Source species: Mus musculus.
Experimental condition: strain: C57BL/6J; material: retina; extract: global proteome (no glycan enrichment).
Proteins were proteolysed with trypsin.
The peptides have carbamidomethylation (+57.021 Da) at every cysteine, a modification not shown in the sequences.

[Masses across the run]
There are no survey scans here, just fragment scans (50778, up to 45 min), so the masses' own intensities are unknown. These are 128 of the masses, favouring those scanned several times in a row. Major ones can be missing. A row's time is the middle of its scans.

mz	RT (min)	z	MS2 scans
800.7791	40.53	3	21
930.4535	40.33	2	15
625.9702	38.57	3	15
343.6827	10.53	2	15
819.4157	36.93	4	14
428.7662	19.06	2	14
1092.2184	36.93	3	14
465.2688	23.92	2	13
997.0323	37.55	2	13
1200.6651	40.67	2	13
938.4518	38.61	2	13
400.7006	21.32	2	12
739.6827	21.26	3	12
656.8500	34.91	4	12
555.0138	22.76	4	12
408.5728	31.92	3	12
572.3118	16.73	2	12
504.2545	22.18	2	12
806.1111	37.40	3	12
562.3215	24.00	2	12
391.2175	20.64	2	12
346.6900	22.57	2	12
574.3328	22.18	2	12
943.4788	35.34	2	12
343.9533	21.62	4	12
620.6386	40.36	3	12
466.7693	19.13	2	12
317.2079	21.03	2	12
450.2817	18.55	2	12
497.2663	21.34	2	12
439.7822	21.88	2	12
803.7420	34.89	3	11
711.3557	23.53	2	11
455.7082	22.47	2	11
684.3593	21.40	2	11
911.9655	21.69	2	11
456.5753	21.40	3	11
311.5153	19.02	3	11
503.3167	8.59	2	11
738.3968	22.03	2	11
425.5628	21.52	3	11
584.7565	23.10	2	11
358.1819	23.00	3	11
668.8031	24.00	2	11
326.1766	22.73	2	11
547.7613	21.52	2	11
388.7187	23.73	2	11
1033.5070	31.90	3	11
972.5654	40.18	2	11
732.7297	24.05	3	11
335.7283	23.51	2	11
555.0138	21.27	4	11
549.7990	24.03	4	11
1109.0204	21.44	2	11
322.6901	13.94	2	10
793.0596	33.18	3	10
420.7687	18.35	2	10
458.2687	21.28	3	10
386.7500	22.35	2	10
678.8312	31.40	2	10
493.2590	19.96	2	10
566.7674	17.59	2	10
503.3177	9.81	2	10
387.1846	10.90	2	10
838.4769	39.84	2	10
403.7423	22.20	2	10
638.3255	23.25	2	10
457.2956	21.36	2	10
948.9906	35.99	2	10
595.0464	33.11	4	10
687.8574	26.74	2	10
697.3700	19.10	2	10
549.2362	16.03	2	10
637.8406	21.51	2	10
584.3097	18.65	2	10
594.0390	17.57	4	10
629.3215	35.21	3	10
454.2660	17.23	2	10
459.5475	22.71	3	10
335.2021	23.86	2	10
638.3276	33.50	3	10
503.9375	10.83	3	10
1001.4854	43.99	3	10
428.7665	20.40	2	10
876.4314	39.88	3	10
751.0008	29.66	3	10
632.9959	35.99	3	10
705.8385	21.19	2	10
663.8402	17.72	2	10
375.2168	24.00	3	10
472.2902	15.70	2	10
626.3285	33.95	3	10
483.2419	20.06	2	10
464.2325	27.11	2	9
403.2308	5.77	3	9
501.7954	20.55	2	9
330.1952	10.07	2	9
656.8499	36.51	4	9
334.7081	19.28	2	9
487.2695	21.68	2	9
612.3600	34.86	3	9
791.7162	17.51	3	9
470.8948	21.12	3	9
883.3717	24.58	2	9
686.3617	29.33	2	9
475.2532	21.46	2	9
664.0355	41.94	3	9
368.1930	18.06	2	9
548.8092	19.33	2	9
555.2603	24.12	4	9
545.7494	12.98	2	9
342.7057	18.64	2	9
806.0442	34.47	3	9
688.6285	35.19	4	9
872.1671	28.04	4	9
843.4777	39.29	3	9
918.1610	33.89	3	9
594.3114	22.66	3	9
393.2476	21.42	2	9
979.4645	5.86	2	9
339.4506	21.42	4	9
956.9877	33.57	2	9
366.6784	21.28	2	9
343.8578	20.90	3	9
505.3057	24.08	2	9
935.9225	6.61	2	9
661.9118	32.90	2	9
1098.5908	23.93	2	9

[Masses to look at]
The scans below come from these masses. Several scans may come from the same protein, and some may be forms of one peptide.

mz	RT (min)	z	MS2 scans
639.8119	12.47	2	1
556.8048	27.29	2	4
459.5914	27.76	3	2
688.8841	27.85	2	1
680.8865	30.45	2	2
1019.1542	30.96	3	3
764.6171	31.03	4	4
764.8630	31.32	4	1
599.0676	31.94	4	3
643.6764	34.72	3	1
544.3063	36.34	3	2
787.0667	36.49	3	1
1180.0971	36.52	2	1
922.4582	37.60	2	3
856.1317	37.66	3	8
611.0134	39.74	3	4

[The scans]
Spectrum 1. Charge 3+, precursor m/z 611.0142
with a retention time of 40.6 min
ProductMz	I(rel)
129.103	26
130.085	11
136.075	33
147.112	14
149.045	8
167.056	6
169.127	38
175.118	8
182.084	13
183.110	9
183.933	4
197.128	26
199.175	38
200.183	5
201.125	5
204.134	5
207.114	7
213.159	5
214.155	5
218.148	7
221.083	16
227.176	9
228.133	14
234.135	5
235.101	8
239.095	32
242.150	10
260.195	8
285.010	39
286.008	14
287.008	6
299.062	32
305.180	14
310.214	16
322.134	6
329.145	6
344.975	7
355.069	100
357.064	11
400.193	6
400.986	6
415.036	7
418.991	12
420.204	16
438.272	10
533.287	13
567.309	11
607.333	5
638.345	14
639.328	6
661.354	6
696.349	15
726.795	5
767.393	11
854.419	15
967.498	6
Fragment ions: y1-H2O+ = 129.103, y1-NH3+ = 130.085, immonium Y = 136.075, y1+ = 147.112, a2+ = 199.175, y2-NH3+ = 201.125, y2+ = 218.148, b2+ = 227.176, y3+ = 305.180, int QEA = 329.145, y4+ = 420.204, y5+ = 533.287, int PVLQE = 567.309, int PVLQEA = 638.345, y12-H2O++ = 639.328, y6+ = 696.349, y7+ = 767.393, y8+ = 854.419, y9+ = 967.498
Likeliest peptide: LLPVLQEALSAYLDSAK - firm
From: Exopolyphosphatase PRUNE1 (Prune1, Q8BIW1)

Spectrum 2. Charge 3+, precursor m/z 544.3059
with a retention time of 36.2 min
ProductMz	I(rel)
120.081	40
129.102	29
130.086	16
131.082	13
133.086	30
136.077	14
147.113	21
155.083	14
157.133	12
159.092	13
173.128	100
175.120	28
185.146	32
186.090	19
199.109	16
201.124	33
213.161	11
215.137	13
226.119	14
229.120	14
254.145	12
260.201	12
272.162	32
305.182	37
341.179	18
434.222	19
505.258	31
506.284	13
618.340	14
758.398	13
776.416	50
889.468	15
Fragment ions: y1-H2O+ = 129.102, y1-NH3+ = 130.086, y1+ = 147.113, a2+ = 173.128, b2+ = 201.124, int VI = 213.161, int LSA = 272.162, y3+ = 305.182, b4-H2O+ = 341.179, y4+ = 434.222, y5+ = 505.258, y6+ = 618.340, y8-H2O+ = 758.398, y8+ = 776.416
Likeliest peptide: SLSALGNVISALAEGTK - good
From: Kinesin heavy chain isoform 5C (Kif5c, P28738) (or a close relative)

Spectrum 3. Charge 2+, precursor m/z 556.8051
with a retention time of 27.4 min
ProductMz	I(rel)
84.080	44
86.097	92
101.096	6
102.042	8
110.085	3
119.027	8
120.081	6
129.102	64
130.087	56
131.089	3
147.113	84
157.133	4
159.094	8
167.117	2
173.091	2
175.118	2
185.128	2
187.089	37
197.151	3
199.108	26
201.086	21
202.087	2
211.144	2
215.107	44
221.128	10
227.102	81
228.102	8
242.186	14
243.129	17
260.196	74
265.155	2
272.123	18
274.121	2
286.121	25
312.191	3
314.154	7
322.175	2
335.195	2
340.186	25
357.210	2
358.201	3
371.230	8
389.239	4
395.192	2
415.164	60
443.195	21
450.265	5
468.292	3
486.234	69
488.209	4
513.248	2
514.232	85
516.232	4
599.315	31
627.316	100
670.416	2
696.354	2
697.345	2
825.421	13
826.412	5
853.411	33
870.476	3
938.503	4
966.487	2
Fragment ions: immonium K-NH3 = 84.080, immonium L/I = 86.097, y1-H2O+ = 129.102, y1-NH3+ = 130.087, y1-NH3+ M+1 = 131.089, y1+ = 147.113, int IA-CO = 157.133, int IA = 185.128, int PE-CO = 199.108, int IP = 211.144, int PE = 227.102, y2-H2O+ = 242.186, y2+ = 260.196, b3-H2O+ = 314.154, int IPE-H2O = 322.175, int IPE = 340.186, y3-H2O+ = 371.230, y3+ = 389.239, b4+ = 443.195, a5+ = 486.234, b5+ = 514.232, b6+ = 627.316, y6+ = 670.416, a8+ = 825.421, b8+ = 853.411, a9+ = 938.503, b9+ = 966.487
Likeliest peptide: M[Oxidation]IAE[Dehydrated]AIPELK - fair
From: Malate dehydrogenase, mitochondrial (Mdh2, P08249), if the peptide is right

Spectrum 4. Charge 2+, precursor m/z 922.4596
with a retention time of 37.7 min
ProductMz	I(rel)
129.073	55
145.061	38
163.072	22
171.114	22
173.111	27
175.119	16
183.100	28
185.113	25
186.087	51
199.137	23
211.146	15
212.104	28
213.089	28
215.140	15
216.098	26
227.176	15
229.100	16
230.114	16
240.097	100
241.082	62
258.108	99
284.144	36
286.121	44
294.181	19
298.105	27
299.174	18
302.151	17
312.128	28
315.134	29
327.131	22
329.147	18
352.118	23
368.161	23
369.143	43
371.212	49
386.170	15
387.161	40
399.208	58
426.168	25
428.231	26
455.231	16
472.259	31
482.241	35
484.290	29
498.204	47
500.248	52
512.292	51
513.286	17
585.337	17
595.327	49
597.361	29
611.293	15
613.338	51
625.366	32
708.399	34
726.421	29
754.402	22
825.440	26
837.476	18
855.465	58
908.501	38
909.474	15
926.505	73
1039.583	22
Fragment ions: y2-H2O+ = 145.061, y2+ = 163.072, a2+ = 171.114, y3-H2O+ = 216.098, int EAG-H2O = 240.097, int EAG = 258.108, int PMG = 286.121, a3+ = 302.151, int QEA = 329.147, int QEQ = 386.170, int PMGL = 399.208, a5+ = 472.259, b5-H2O+ = 482.241, b5+ = 500.248, int PMGLL = 512.292, b6-H2O+ = 595.327, b6+ = 613.338, b7-H2O+ = 708.399, b7+ = 726.421, b8+ = 855.465, b9-H2O+ = 908.501, b9+ = 926.505, b10+ = 1039.583
Likeliest peptide: TPMGLLLEALGQEQEAGS - good
From: PRA1 family protein 2 (Praf2, Q9JIG8)

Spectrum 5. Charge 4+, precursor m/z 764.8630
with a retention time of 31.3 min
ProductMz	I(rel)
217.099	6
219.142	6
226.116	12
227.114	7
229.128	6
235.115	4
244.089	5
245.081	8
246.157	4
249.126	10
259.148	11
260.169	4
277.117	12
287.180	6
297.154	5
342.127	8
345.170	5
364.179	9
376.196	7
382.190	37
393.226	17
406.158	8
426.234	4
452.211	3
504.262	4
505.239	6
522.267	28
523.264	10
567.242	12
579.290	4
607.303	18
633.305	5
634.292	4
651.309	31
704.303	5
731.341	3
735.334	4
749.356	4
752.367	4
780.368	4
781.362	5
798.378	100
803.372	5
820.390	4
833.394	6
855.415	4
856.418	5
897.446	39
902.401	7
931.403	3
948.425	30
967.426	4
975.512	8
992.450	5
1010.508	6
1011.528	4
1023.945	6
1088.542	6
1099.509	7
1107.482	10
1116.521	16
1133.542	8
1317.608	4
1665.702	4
Fragment ions: y2-NH3+ = 229.128, y2+ = 246.157, int FE = 277.117, int PED = 342.127, b3-H2O+ = 364.179, y3-NH3+ = 376.196, b3+ = 382.190, y3+ = 393.226, int FEE = 406.158, int PAKE = 426.234, int PQPE = 452.211, y4-H2O+ = 504.262, y4-NH3+ = 505.239, y4+ = 522.267, int PQPED = 567.242, b5+ = 607.303, y5-H2O+ = 633.305, y5-NH3+ = 634.292, y5+ = 651.309, y12++ = 749.356, b14++ = 780.368, y6-NH3+ = 781.362, y6+ = 798.378, b7+ = 833.394, y7+ = 897.446, b16++ = 902.401, b8-NH3+ = 931.403, b8+ = 948.425, b18++ = 1023.945, b10+ = 1116.521
Likeliest peptide: LMHPQPEDPAKESVQ[Deamidated]DENLVFEEFAR - tentative; or LMHPQPEDPAKESVQDEN[Deamidated]LVFEEFAR - speculative
From: S-arrestin (Sag, P20443), if the peptide is right

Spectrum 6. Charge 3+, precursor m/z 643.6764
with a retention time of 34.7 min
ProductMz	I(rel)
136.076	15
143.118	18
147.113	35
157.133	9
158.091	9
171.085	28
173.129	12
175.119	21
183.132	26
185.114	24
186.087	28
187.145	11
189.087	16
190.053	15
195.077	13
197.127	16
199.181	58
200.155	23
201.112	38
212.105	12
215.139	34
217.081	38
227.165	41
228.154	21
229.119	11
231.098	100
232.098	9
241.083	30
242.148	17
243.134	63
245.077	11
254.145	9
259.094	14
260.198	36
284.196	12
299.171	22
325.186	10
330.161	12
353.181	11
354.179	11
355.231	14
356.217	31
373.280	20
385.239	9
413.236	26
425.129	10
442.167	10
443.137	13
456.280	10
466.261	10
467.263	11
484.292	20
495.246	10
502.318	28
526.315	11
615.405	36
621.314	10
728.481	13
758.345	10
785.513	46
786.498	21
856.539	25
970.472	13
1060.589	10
Fragment ions: y1+ = 147.113, y3++ = 187.145, a2+ = 199.181, int AGL = 242.148, y2+ = 260.198, int GLL = 284.196, b3+ = 355.231, int LLE = 356.217, y3+ = 373.280, int GLLE = 413.236, b4+ = 456.280, y9-H2O++ = 484.292, y4+ = 502.318, y5+ = 615.405, y6+ = 728.481, y7+ = 785.513, y8+ = 856.539
Likeliest peptide: LLQTDDEEEAGLLELLK - firm
From: Exportin-2 (Cse1l, Q9ERK4)

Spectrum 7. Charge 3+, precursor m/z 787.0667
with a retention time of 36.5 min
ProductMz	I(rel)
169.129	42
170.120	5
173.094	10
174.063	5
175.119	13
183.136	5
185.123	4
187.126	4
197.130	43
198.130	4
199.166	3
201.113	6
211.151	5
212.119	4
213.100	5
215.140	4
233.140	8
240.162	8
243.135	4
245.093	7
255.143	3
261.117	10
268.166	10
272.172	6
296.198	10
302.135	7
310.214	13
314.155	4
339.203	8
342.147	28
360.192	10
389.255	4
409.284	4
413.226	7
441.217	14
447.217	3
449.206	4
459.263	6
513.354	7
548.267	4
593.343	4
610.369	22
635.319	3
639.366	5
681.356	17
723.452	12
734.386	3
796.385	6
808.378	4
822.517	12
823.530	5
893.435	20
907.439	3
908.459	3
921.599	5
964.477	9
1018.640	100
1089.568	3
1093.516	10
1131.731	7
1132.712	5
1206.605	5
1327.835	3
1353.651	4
Fragment ions: b2+ = 173.094, y1+ = 175.119, b3+ = 302.135, y3+ = 389.255, y7++ = 447.217, b4+ = 449.206, b5+ = 548.267, y5+ = 681.356, y6+ = 796.385, b7+ = 808.378, y7+ = 893.435, b8+ = 907.439, y8+ = 964.477, y9+ = 1093.516, y10+ = 1206.605, y11+ = 1353.651
Likeliest peptide: TAEFVPYVVFIEAPDYETLR - firm
From: MAGUK p55 subfamily member 2 (Mpp2, Q9WV34)

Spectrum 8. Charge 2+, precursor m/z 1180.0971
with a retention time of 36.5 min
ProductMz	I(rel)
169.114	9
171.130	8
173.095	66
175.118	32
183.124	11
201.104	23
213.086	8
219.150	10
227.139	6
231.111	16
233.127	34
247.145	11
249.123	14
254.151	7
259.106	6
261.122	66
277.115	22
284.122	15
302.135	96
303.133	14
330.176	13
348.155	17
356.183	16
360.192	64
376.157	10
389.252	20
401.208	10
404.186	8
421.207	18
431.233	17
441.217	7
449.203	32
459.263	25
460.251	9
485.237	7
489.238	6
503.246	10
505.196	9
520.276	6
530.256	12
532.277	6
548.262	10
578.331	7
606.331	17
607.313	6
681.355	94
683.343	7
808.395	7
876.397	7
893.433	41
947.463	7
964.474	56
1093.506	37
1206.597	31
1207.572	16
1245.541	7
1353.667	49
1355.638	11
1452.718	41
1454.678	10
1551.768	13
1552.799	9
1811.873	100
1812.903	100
The same neutral mass as scan 7, at another charge and at about the same time. The peaks in common include scan 7's y1+, y3+, y5+, y7+, y8+, y9+, y10+ and y11+.
Fragment ions: b2+ = 173.095, y1+ = 175.118, int PD = 213.086, int FV-CO = 219.150, int PY-CO = 233.127, int FV = 247.145, int PY = 261.122, b3-H2O+ = 284.122, b3+ = 302.135, int AEF = 348.155, int VPY = 360.192, y3+ = 389.252, a4+ = 421.207, b4+ = 449.203, b5-H2O+ = 530.256, int PYVVF = 606.331, y5+ = 681.355, b7+ = 808.395, y7-NH3+ = 876.397, y7+ = 893.433, y8+ = 964.474, y9+ = 1093.506, y10+ = 1206.597, y11+ = 1353.667, y12+ = 1452.718
Likeliest peptide: TAEFVPYVVFIEAPDYETLR - firm
From: MAGUK p55 subfamily member 2 (Mpp2, Q9WV34)

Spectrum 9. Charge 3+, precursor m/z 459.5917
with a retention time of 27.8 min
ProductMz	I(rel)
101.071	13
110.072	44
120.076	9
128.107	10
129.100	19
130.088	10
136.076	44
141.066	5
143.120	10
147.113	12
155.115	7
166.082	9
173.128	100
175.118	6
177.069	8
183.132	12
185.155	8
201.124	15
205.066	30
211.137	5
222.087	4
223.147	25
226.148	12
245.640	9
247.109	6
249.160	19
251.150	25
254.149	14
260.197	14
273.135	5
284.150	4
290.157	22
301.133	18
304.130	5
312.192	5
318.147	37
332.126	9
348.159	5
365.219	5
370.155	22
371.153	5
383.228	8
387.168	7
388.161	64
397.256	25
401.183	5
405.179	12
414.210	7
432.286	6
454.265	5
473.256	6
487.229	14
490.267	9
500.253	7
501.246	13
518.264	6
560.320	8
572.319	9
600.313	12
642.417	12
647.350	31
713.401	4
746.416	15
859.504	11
Fragment ions: immonium H = 110.072, y1-NH3+ = 130.088, immonium Y = 136.076, y1+ = 147.113, a2+ = 173.128, b2+ = 201.124, y2+ = 260.197, int VM[Oxidation]G = 304.130, int M[Oxidation]GI = 318.147, b3+ = 348.159, b4-H2O+ = 387.168, int SYH = 388.161, y3+ = 397.256, b4+ = 405.179, b5-CH4SO+ = 454.265, int VSYH = 487.229, a5+ = 490.267, b5-H2O+ = 500.253, int SYHI = 501.246, b5+ = 518.264, y4+ = 560.320, y5+ = 647.350, y6+ = 746.416, y7+ = 859.504
Likeliest peptide: TVM[Oxidation]GILVSYHIK - firm
From: S-arrestin (Sag, P20443)

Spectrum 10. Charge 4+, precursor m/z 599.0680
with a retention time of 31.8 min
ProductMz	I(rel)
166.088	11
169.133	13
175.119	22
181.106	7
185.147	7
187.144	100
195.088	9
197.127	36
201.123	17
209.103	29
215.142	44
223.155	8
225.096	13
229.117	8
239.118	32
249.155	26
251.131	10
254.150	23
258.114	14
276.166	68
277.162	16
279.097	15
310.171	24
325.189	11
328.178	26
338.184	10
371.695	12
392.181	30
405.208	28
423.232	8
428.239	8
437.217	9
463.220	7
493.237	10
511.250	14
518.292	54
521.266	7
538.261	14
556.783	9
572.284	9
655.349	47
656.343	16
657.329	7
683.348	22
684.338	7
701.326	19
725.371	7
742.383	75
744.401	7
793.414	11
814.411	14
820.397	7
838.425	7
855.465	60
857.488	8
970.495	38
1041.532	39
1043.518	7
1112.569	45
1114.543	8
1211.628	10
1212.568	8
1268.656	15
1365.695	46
Fragment ions: y1+ = 175.119, a2+ = 187.144, b2-H2O+ = 197.127, int LS = 201.123, int AH = 209.103, b2+ = 215.142, int SH = 225.096, int DI = 229.117, int PGV = 254.150, y2+ = 276.166, int YD = 279.097, int PGVA = 325.189, y5++ = 328.178, int LSH = 338.184, y6++ = 371.695, int LYD = 392.181, y3+ = 405.208, int IAHT = 423.232, y7++ = 428.239, int YDIA = 463.220, int PGVAAD = 511.250, y4+ = 518.292, y9++ = 521.266, y10++ = 556.783, y5+ = 655.349, y13++ = 683.348, y6+ = 742.383, y15-H2O++ = 793.414, y7+ = 855.465, y8+ = 970.495, y9+ = 1041.532, y10+ = 1112.569, y11+ = 1211.628, y12+ = 1268.656, y13+ = 1365.695
Likeliest peptide: LTLYDIAHTPGVAADLSHIETR - firm
From: Malate dehydrogenase, mitochondrial (Mdh2, P08249)

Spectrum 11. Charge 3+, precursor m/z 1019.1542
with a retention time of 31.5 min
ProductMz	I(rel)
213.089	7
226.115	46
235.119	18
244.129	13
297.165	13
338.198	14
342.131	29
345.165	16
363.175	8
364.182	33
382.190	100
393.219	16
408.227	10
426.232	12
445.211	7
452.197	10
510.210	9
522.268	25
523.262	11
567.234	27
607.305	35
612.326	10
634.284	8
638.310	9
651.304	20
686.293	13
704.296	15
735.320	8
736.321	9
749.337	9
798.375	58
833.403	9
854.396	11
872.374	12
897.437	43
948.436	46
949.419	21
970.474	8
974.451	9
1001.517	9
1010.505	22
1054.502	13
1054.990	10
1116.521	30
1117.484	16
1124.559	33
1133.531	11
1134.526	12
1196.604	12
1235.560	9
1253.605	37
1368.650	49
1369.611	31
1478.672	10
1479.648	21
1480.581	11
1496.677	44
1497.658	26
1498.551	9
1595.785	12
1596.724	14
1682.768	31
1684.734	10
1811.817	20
Fragment ions: int HP = 235.119, int PED = 342.131, int HPQ = 363.175, b3-H2O+ = 364.182, b3+ = 382.190, y3+ = 393.219, int PAKE = 426.232, y4+ = 522.268, b5+ = 607.305, y5-NH3+ = 634.284, int PEDPAK = 638.310, y5+ = 651.304, y6+ = 798.375, b7+ = 833.403, y7+ = 897.437, b8+ = 948.436, y16++ = 970.474, y18++ = 1054.502, b10+ = 1116.521, y9+ = 1124.559, y10+ = 1253.605, y11+ = 1368.650, y12-H2O+ = 1478.672, y12-NH3+ = 1479.648, y12+ = 1496.677, y13+ = 1595.785, y15+ = 1811.817
Likeliest peptide: LMHPQPEDPAKESVQDENLVFEEFAR - firm
From: S-arrestin (Sag, P20443)

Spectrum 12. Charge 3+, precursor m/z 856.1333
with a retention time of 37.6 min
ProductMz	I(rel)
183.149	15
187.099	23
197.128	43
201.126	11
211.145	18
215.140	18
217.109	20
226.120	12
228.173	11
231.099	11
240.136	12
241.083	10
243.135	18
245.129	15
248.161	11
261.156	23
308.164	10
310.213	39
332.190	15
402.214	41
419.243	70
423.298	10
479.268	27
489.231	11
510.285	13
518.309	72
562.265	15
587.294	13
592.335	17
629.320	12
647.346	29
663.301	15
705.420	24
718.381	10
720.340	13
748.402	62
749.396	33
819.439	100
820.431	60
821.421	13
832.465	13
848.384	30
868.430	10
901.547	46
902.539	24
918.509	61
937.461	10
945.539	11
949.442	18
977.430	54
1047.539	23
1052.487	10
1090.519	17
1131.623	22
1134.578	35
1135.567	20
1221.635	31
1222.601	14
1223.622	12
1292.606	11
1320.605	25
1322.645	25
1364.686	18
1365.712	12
Fragment ions: b2-NH3+ = 211.145, b2+ = 228.173, y3-NH3+ = 402.214, y3+ = 419.243, y4+ = 518.309, y5+ = 647.346, y13++ = 718.381, y6+ = 748.402, y7+ = 819.439, y8+ = 918.509, y9+ = 1047.539, b11+ = 1131.623, y10+ = 1134.578, y11+ = 1221.635, y12+ = 1322.645
Likeliest peptide: VKLTVSGFLGELTSSEVATEVPFR - firm
From: S-arrestin (Sag, P20443)

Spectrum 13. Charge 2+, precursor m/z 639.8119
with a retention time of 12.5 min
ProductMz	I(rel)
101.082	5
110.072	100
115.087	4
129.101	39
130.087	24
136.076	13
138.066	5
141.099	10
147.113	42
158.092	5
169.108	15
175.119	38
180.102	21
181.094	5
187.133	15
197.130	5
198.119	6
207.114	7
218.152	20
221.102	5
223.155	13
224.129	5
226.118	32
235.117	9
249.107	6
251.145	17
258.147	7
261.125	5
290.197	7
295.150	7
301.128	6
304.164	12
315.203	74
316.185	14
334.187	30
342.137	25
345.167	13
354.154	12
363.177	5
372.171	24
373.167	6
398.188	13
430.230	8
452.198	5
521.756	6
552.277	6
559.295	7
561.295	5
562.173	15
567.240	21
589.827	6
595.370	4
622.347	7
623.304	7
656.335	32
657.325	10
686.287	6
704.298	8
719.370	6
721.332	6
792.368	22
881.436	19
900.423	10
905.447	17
Fragment ions: immonium H = 110.072, y1-H2O+ = 129.101, y1-NH3+ = 130.087, y1+ = 147.113, b2-CH4SO+ = 197.130, y2+ = 218.152, b2+ = 261.125, y3+ = 315.203, b3-CH4SO+ = 334.187, int HPQ = 363.177, b3+ = 398.188, y4+ = 430.230, b5-CH4SO+ = 559.295, int PQPED = 567.240, b5+ = 623.304, y6+ = 656.335, y8+ = 881.436, b8-CH4SO+ = 900.423
Likeliest peptide: LM[Oxidation]HPQPEDPAK - firm
From: S-arrestin (Sag, P20443)
Likely co-fragmented peptide: AYHLACKEER, 2+, precursor 638.81. Ions: y1+ = 175.119, y2+ = 304.164, y4+ = 561.295, y5+ = 721.332, y6+ = 792.368, y7+ = 905.447

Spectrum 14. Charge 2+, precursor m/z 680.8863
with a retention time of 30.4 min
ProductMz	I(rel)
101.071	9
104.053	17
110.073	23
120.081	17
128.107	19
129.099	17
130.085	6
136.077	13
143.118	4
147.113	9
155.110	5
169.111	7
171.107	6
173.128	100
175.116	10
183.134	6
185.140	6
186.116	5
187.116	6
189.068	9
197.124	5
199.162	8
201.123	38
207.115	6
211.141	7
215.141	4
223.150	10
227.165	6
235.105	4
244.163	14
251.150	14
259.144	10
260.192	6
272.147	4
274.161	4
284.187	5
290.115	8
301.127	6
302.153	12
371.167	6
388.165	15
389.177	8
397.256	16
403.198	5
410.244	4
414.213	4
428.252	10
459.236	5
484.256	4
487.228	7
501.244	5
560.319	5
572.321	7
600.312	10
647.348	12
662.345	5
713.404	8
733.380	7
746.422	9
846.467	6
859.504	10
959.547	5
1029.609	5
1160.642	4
Compared with scan 9, this peptide measures about 16.00 Da lighter. Shared peaks include that scan's b2+, y1+, y3+, y4+, y5+, y6+ and y7+.
Fragment ions: immonium M = 104.053, immonium H = 110.073, y1-NH3+ = 130.085, immonium Y = 136.077, y1+ = 147.113, a2+ = 173.128, int MG = 189.068, b2+ = 201.123, int HI = 251.150, int YH = 301.127, int MGI = 302.153, y3+ = 397.256, int YHI = 414.213, b5-H2O+ = 484.256, int VSYH = 487.228, int SYHI = 501.244, y4+ = 560.319, y5+ = 647.348, y6+ = 746.422, y7+ = 859.504, y9+ = 1029.609, y10+ = 1160.642
Likeliest peptide: TVMGILVSYHIK - firm
From: S-arrestin (Sag, P20443)

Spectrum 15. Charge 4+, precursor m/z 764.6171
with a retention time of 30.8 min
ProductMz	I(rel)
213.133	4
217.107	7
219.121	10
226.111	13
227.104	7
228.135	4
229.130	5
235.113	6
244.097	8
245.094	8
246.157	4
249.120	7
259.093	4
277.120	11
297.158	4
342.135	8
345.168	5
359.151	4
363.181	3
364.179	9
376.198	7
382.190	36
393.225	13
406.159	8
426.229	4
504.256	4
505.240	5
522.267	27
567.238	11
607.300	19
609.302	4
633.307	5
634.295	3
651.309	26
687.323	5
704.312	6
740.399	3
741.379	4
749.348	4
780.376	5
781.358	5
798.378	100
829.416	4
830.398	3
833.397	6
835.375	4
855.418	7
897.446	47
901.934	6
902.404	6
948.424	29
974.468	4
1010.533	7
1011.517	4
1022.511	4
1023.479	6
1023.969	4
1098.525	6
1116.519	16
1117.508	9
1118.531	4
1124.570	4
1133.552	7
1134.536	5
The same neutral mass as scan 11, in a different charge state. The peaks in common include that scan's b8+, b10+, y3+, y4+, y5+, y6+, y7+ and y9+.
Fragment ions: int PE = 227.104, int VQ = 228.135, y2-NH3+ = 229.130, y2+ = 246.157, int EE = 259.093, int FE = 277.120, b3-H2O+ = 364.179, y3-NH3+ = 376.198, b3+ = 382.190, y3+ = 393.225, int FEE = 406.159, y4-H2O+ = 504.256, y4-NH3+ = 505.240, y4+ = 522.267, int PQPED = 567.238, b5+ = 607.300, y5-H2O+ = 633.307, y5+ = 651.309, b12++ = 687.323, b14++ = 780.376, y6-NH3+ = 781.358, y6+ = 798.378, b7+ = 833.397, y7+ = 897.446, b16++ = 901.934, b8+ = 948.424, y8+ = 1010.533, b18++ = 1023.479, b10+ = 1116.519, y9+ = 1124.570
Likeliest peptide: LMHPQPEDPAKESVQDENLVFEEFAR - firm
From: S-arrestin (Sag, P20443)

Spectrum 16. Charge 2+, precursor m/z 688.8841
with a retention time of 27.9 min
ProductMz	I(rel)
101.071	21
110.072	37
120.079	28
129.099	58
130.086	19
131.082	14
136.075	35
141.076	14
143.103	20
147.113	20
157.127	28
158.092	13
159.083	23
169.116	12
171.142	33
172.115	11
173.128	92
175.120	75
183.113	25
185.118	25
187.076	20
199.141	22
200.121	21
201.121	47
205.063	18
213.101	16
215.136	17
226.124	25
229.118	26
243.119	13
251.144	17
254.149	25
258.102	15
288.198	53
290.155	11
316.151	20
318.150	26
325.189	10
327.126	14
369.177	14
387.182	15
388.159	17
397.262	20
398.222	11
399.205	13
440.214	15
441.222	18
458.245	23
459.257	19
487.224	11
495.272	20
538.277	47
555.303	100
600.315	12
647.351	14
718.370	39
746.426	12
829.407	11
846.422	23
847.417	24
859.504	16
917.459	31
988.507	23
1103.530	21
Same neutral mass as scan 9, in a different charge state and at about the same time. The peaks in common include scan 9's b2+, y1+, y3+, y5+, y6+ and y7+.
Fragment ions: immonium H = 110.072, y1-NH3+ = 130.086, immonium Y = 136.075, y1+ = 147.113, a2+ = 173.128, b2-H2O+ = 183.113, b2+ = 201.121, int M[Oxidation]GI = 318.150, int SYH = 388.159, y3+ = 397.262, y5+ = 647.351, y6+ = 746.426, y7+ = 859.504
Likeliest peptide: TVM[Oxidation]GILVSYHIK - firm
From: S-arrestin (Sag, P20443)
Likely co-fragmented peptide: ASLDAAQYPPWR, 2+, precursor 687.85. Ions: y1+ = 175.120, y4+ = 555.303, y5+ = 718.370, y6+ = 846.422, y7+ = 917.459, y8+ = 988.507, y9+ = 1103.530

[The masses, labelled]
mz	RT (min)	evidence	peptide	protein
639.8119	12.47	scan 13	LM[Oxidation]HPQPEDPAK	Sag
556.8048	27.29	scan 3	M[Oxidation]IAE[Dehydrated]AIPELK (uncertain)	Mdh2, if the peptide is right
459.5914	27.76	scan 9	TVM[Oxidation]GILVSYHIK	Sag
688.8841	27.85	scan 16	TVM[Oxidation]GILVSYHIK	Sag
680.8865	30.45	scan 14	TVMGILVSYHIK	Sag
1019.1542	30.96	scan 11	LMHPQPEDPAKESVQDENLVFEEFAR	Sag
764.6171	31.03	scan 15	LMHPQPEDPAKESVQDENLVFEEFAR	Sag
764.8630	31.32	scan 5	LMHPQPEDPAKESVQ[Deamidated]DENLVFEEFAR (only a guess)	Sag, if the peptide is right
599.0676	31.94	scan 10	LTLYDIAHTPGVAADLSHIETR	Mdh2
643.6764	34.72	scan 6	LLQTDDEEEAGLLELLK	Cse1l
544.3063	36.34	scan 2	SLSALGNVISALAEGTK	Kif5c (or a close relative)
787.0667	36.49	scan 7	TAEFVPYVVFIEAPDYETLR	Mpp2
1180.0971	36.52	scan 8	TAEFVPYVVFIEAPDYETLR	Mpp2
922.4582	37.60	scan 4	TPMGLLLEALGQEQEAGS	Praf2
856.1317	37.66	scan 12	VKLTVSGFLGELTSSEVATEVPFR	Sag
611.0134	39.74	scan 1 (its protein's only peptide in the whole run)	LLPVLQEALSAYLDSAK	Prune1 (rests on one peptide)

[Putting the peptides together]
- Scans 9, 11, 12, 13, 14, 15 and 16: 4 peptides of S-arrestin (Sag, P20443). These scans cover residues 320-381 of its 403 residues. Scan 5 may belong here too.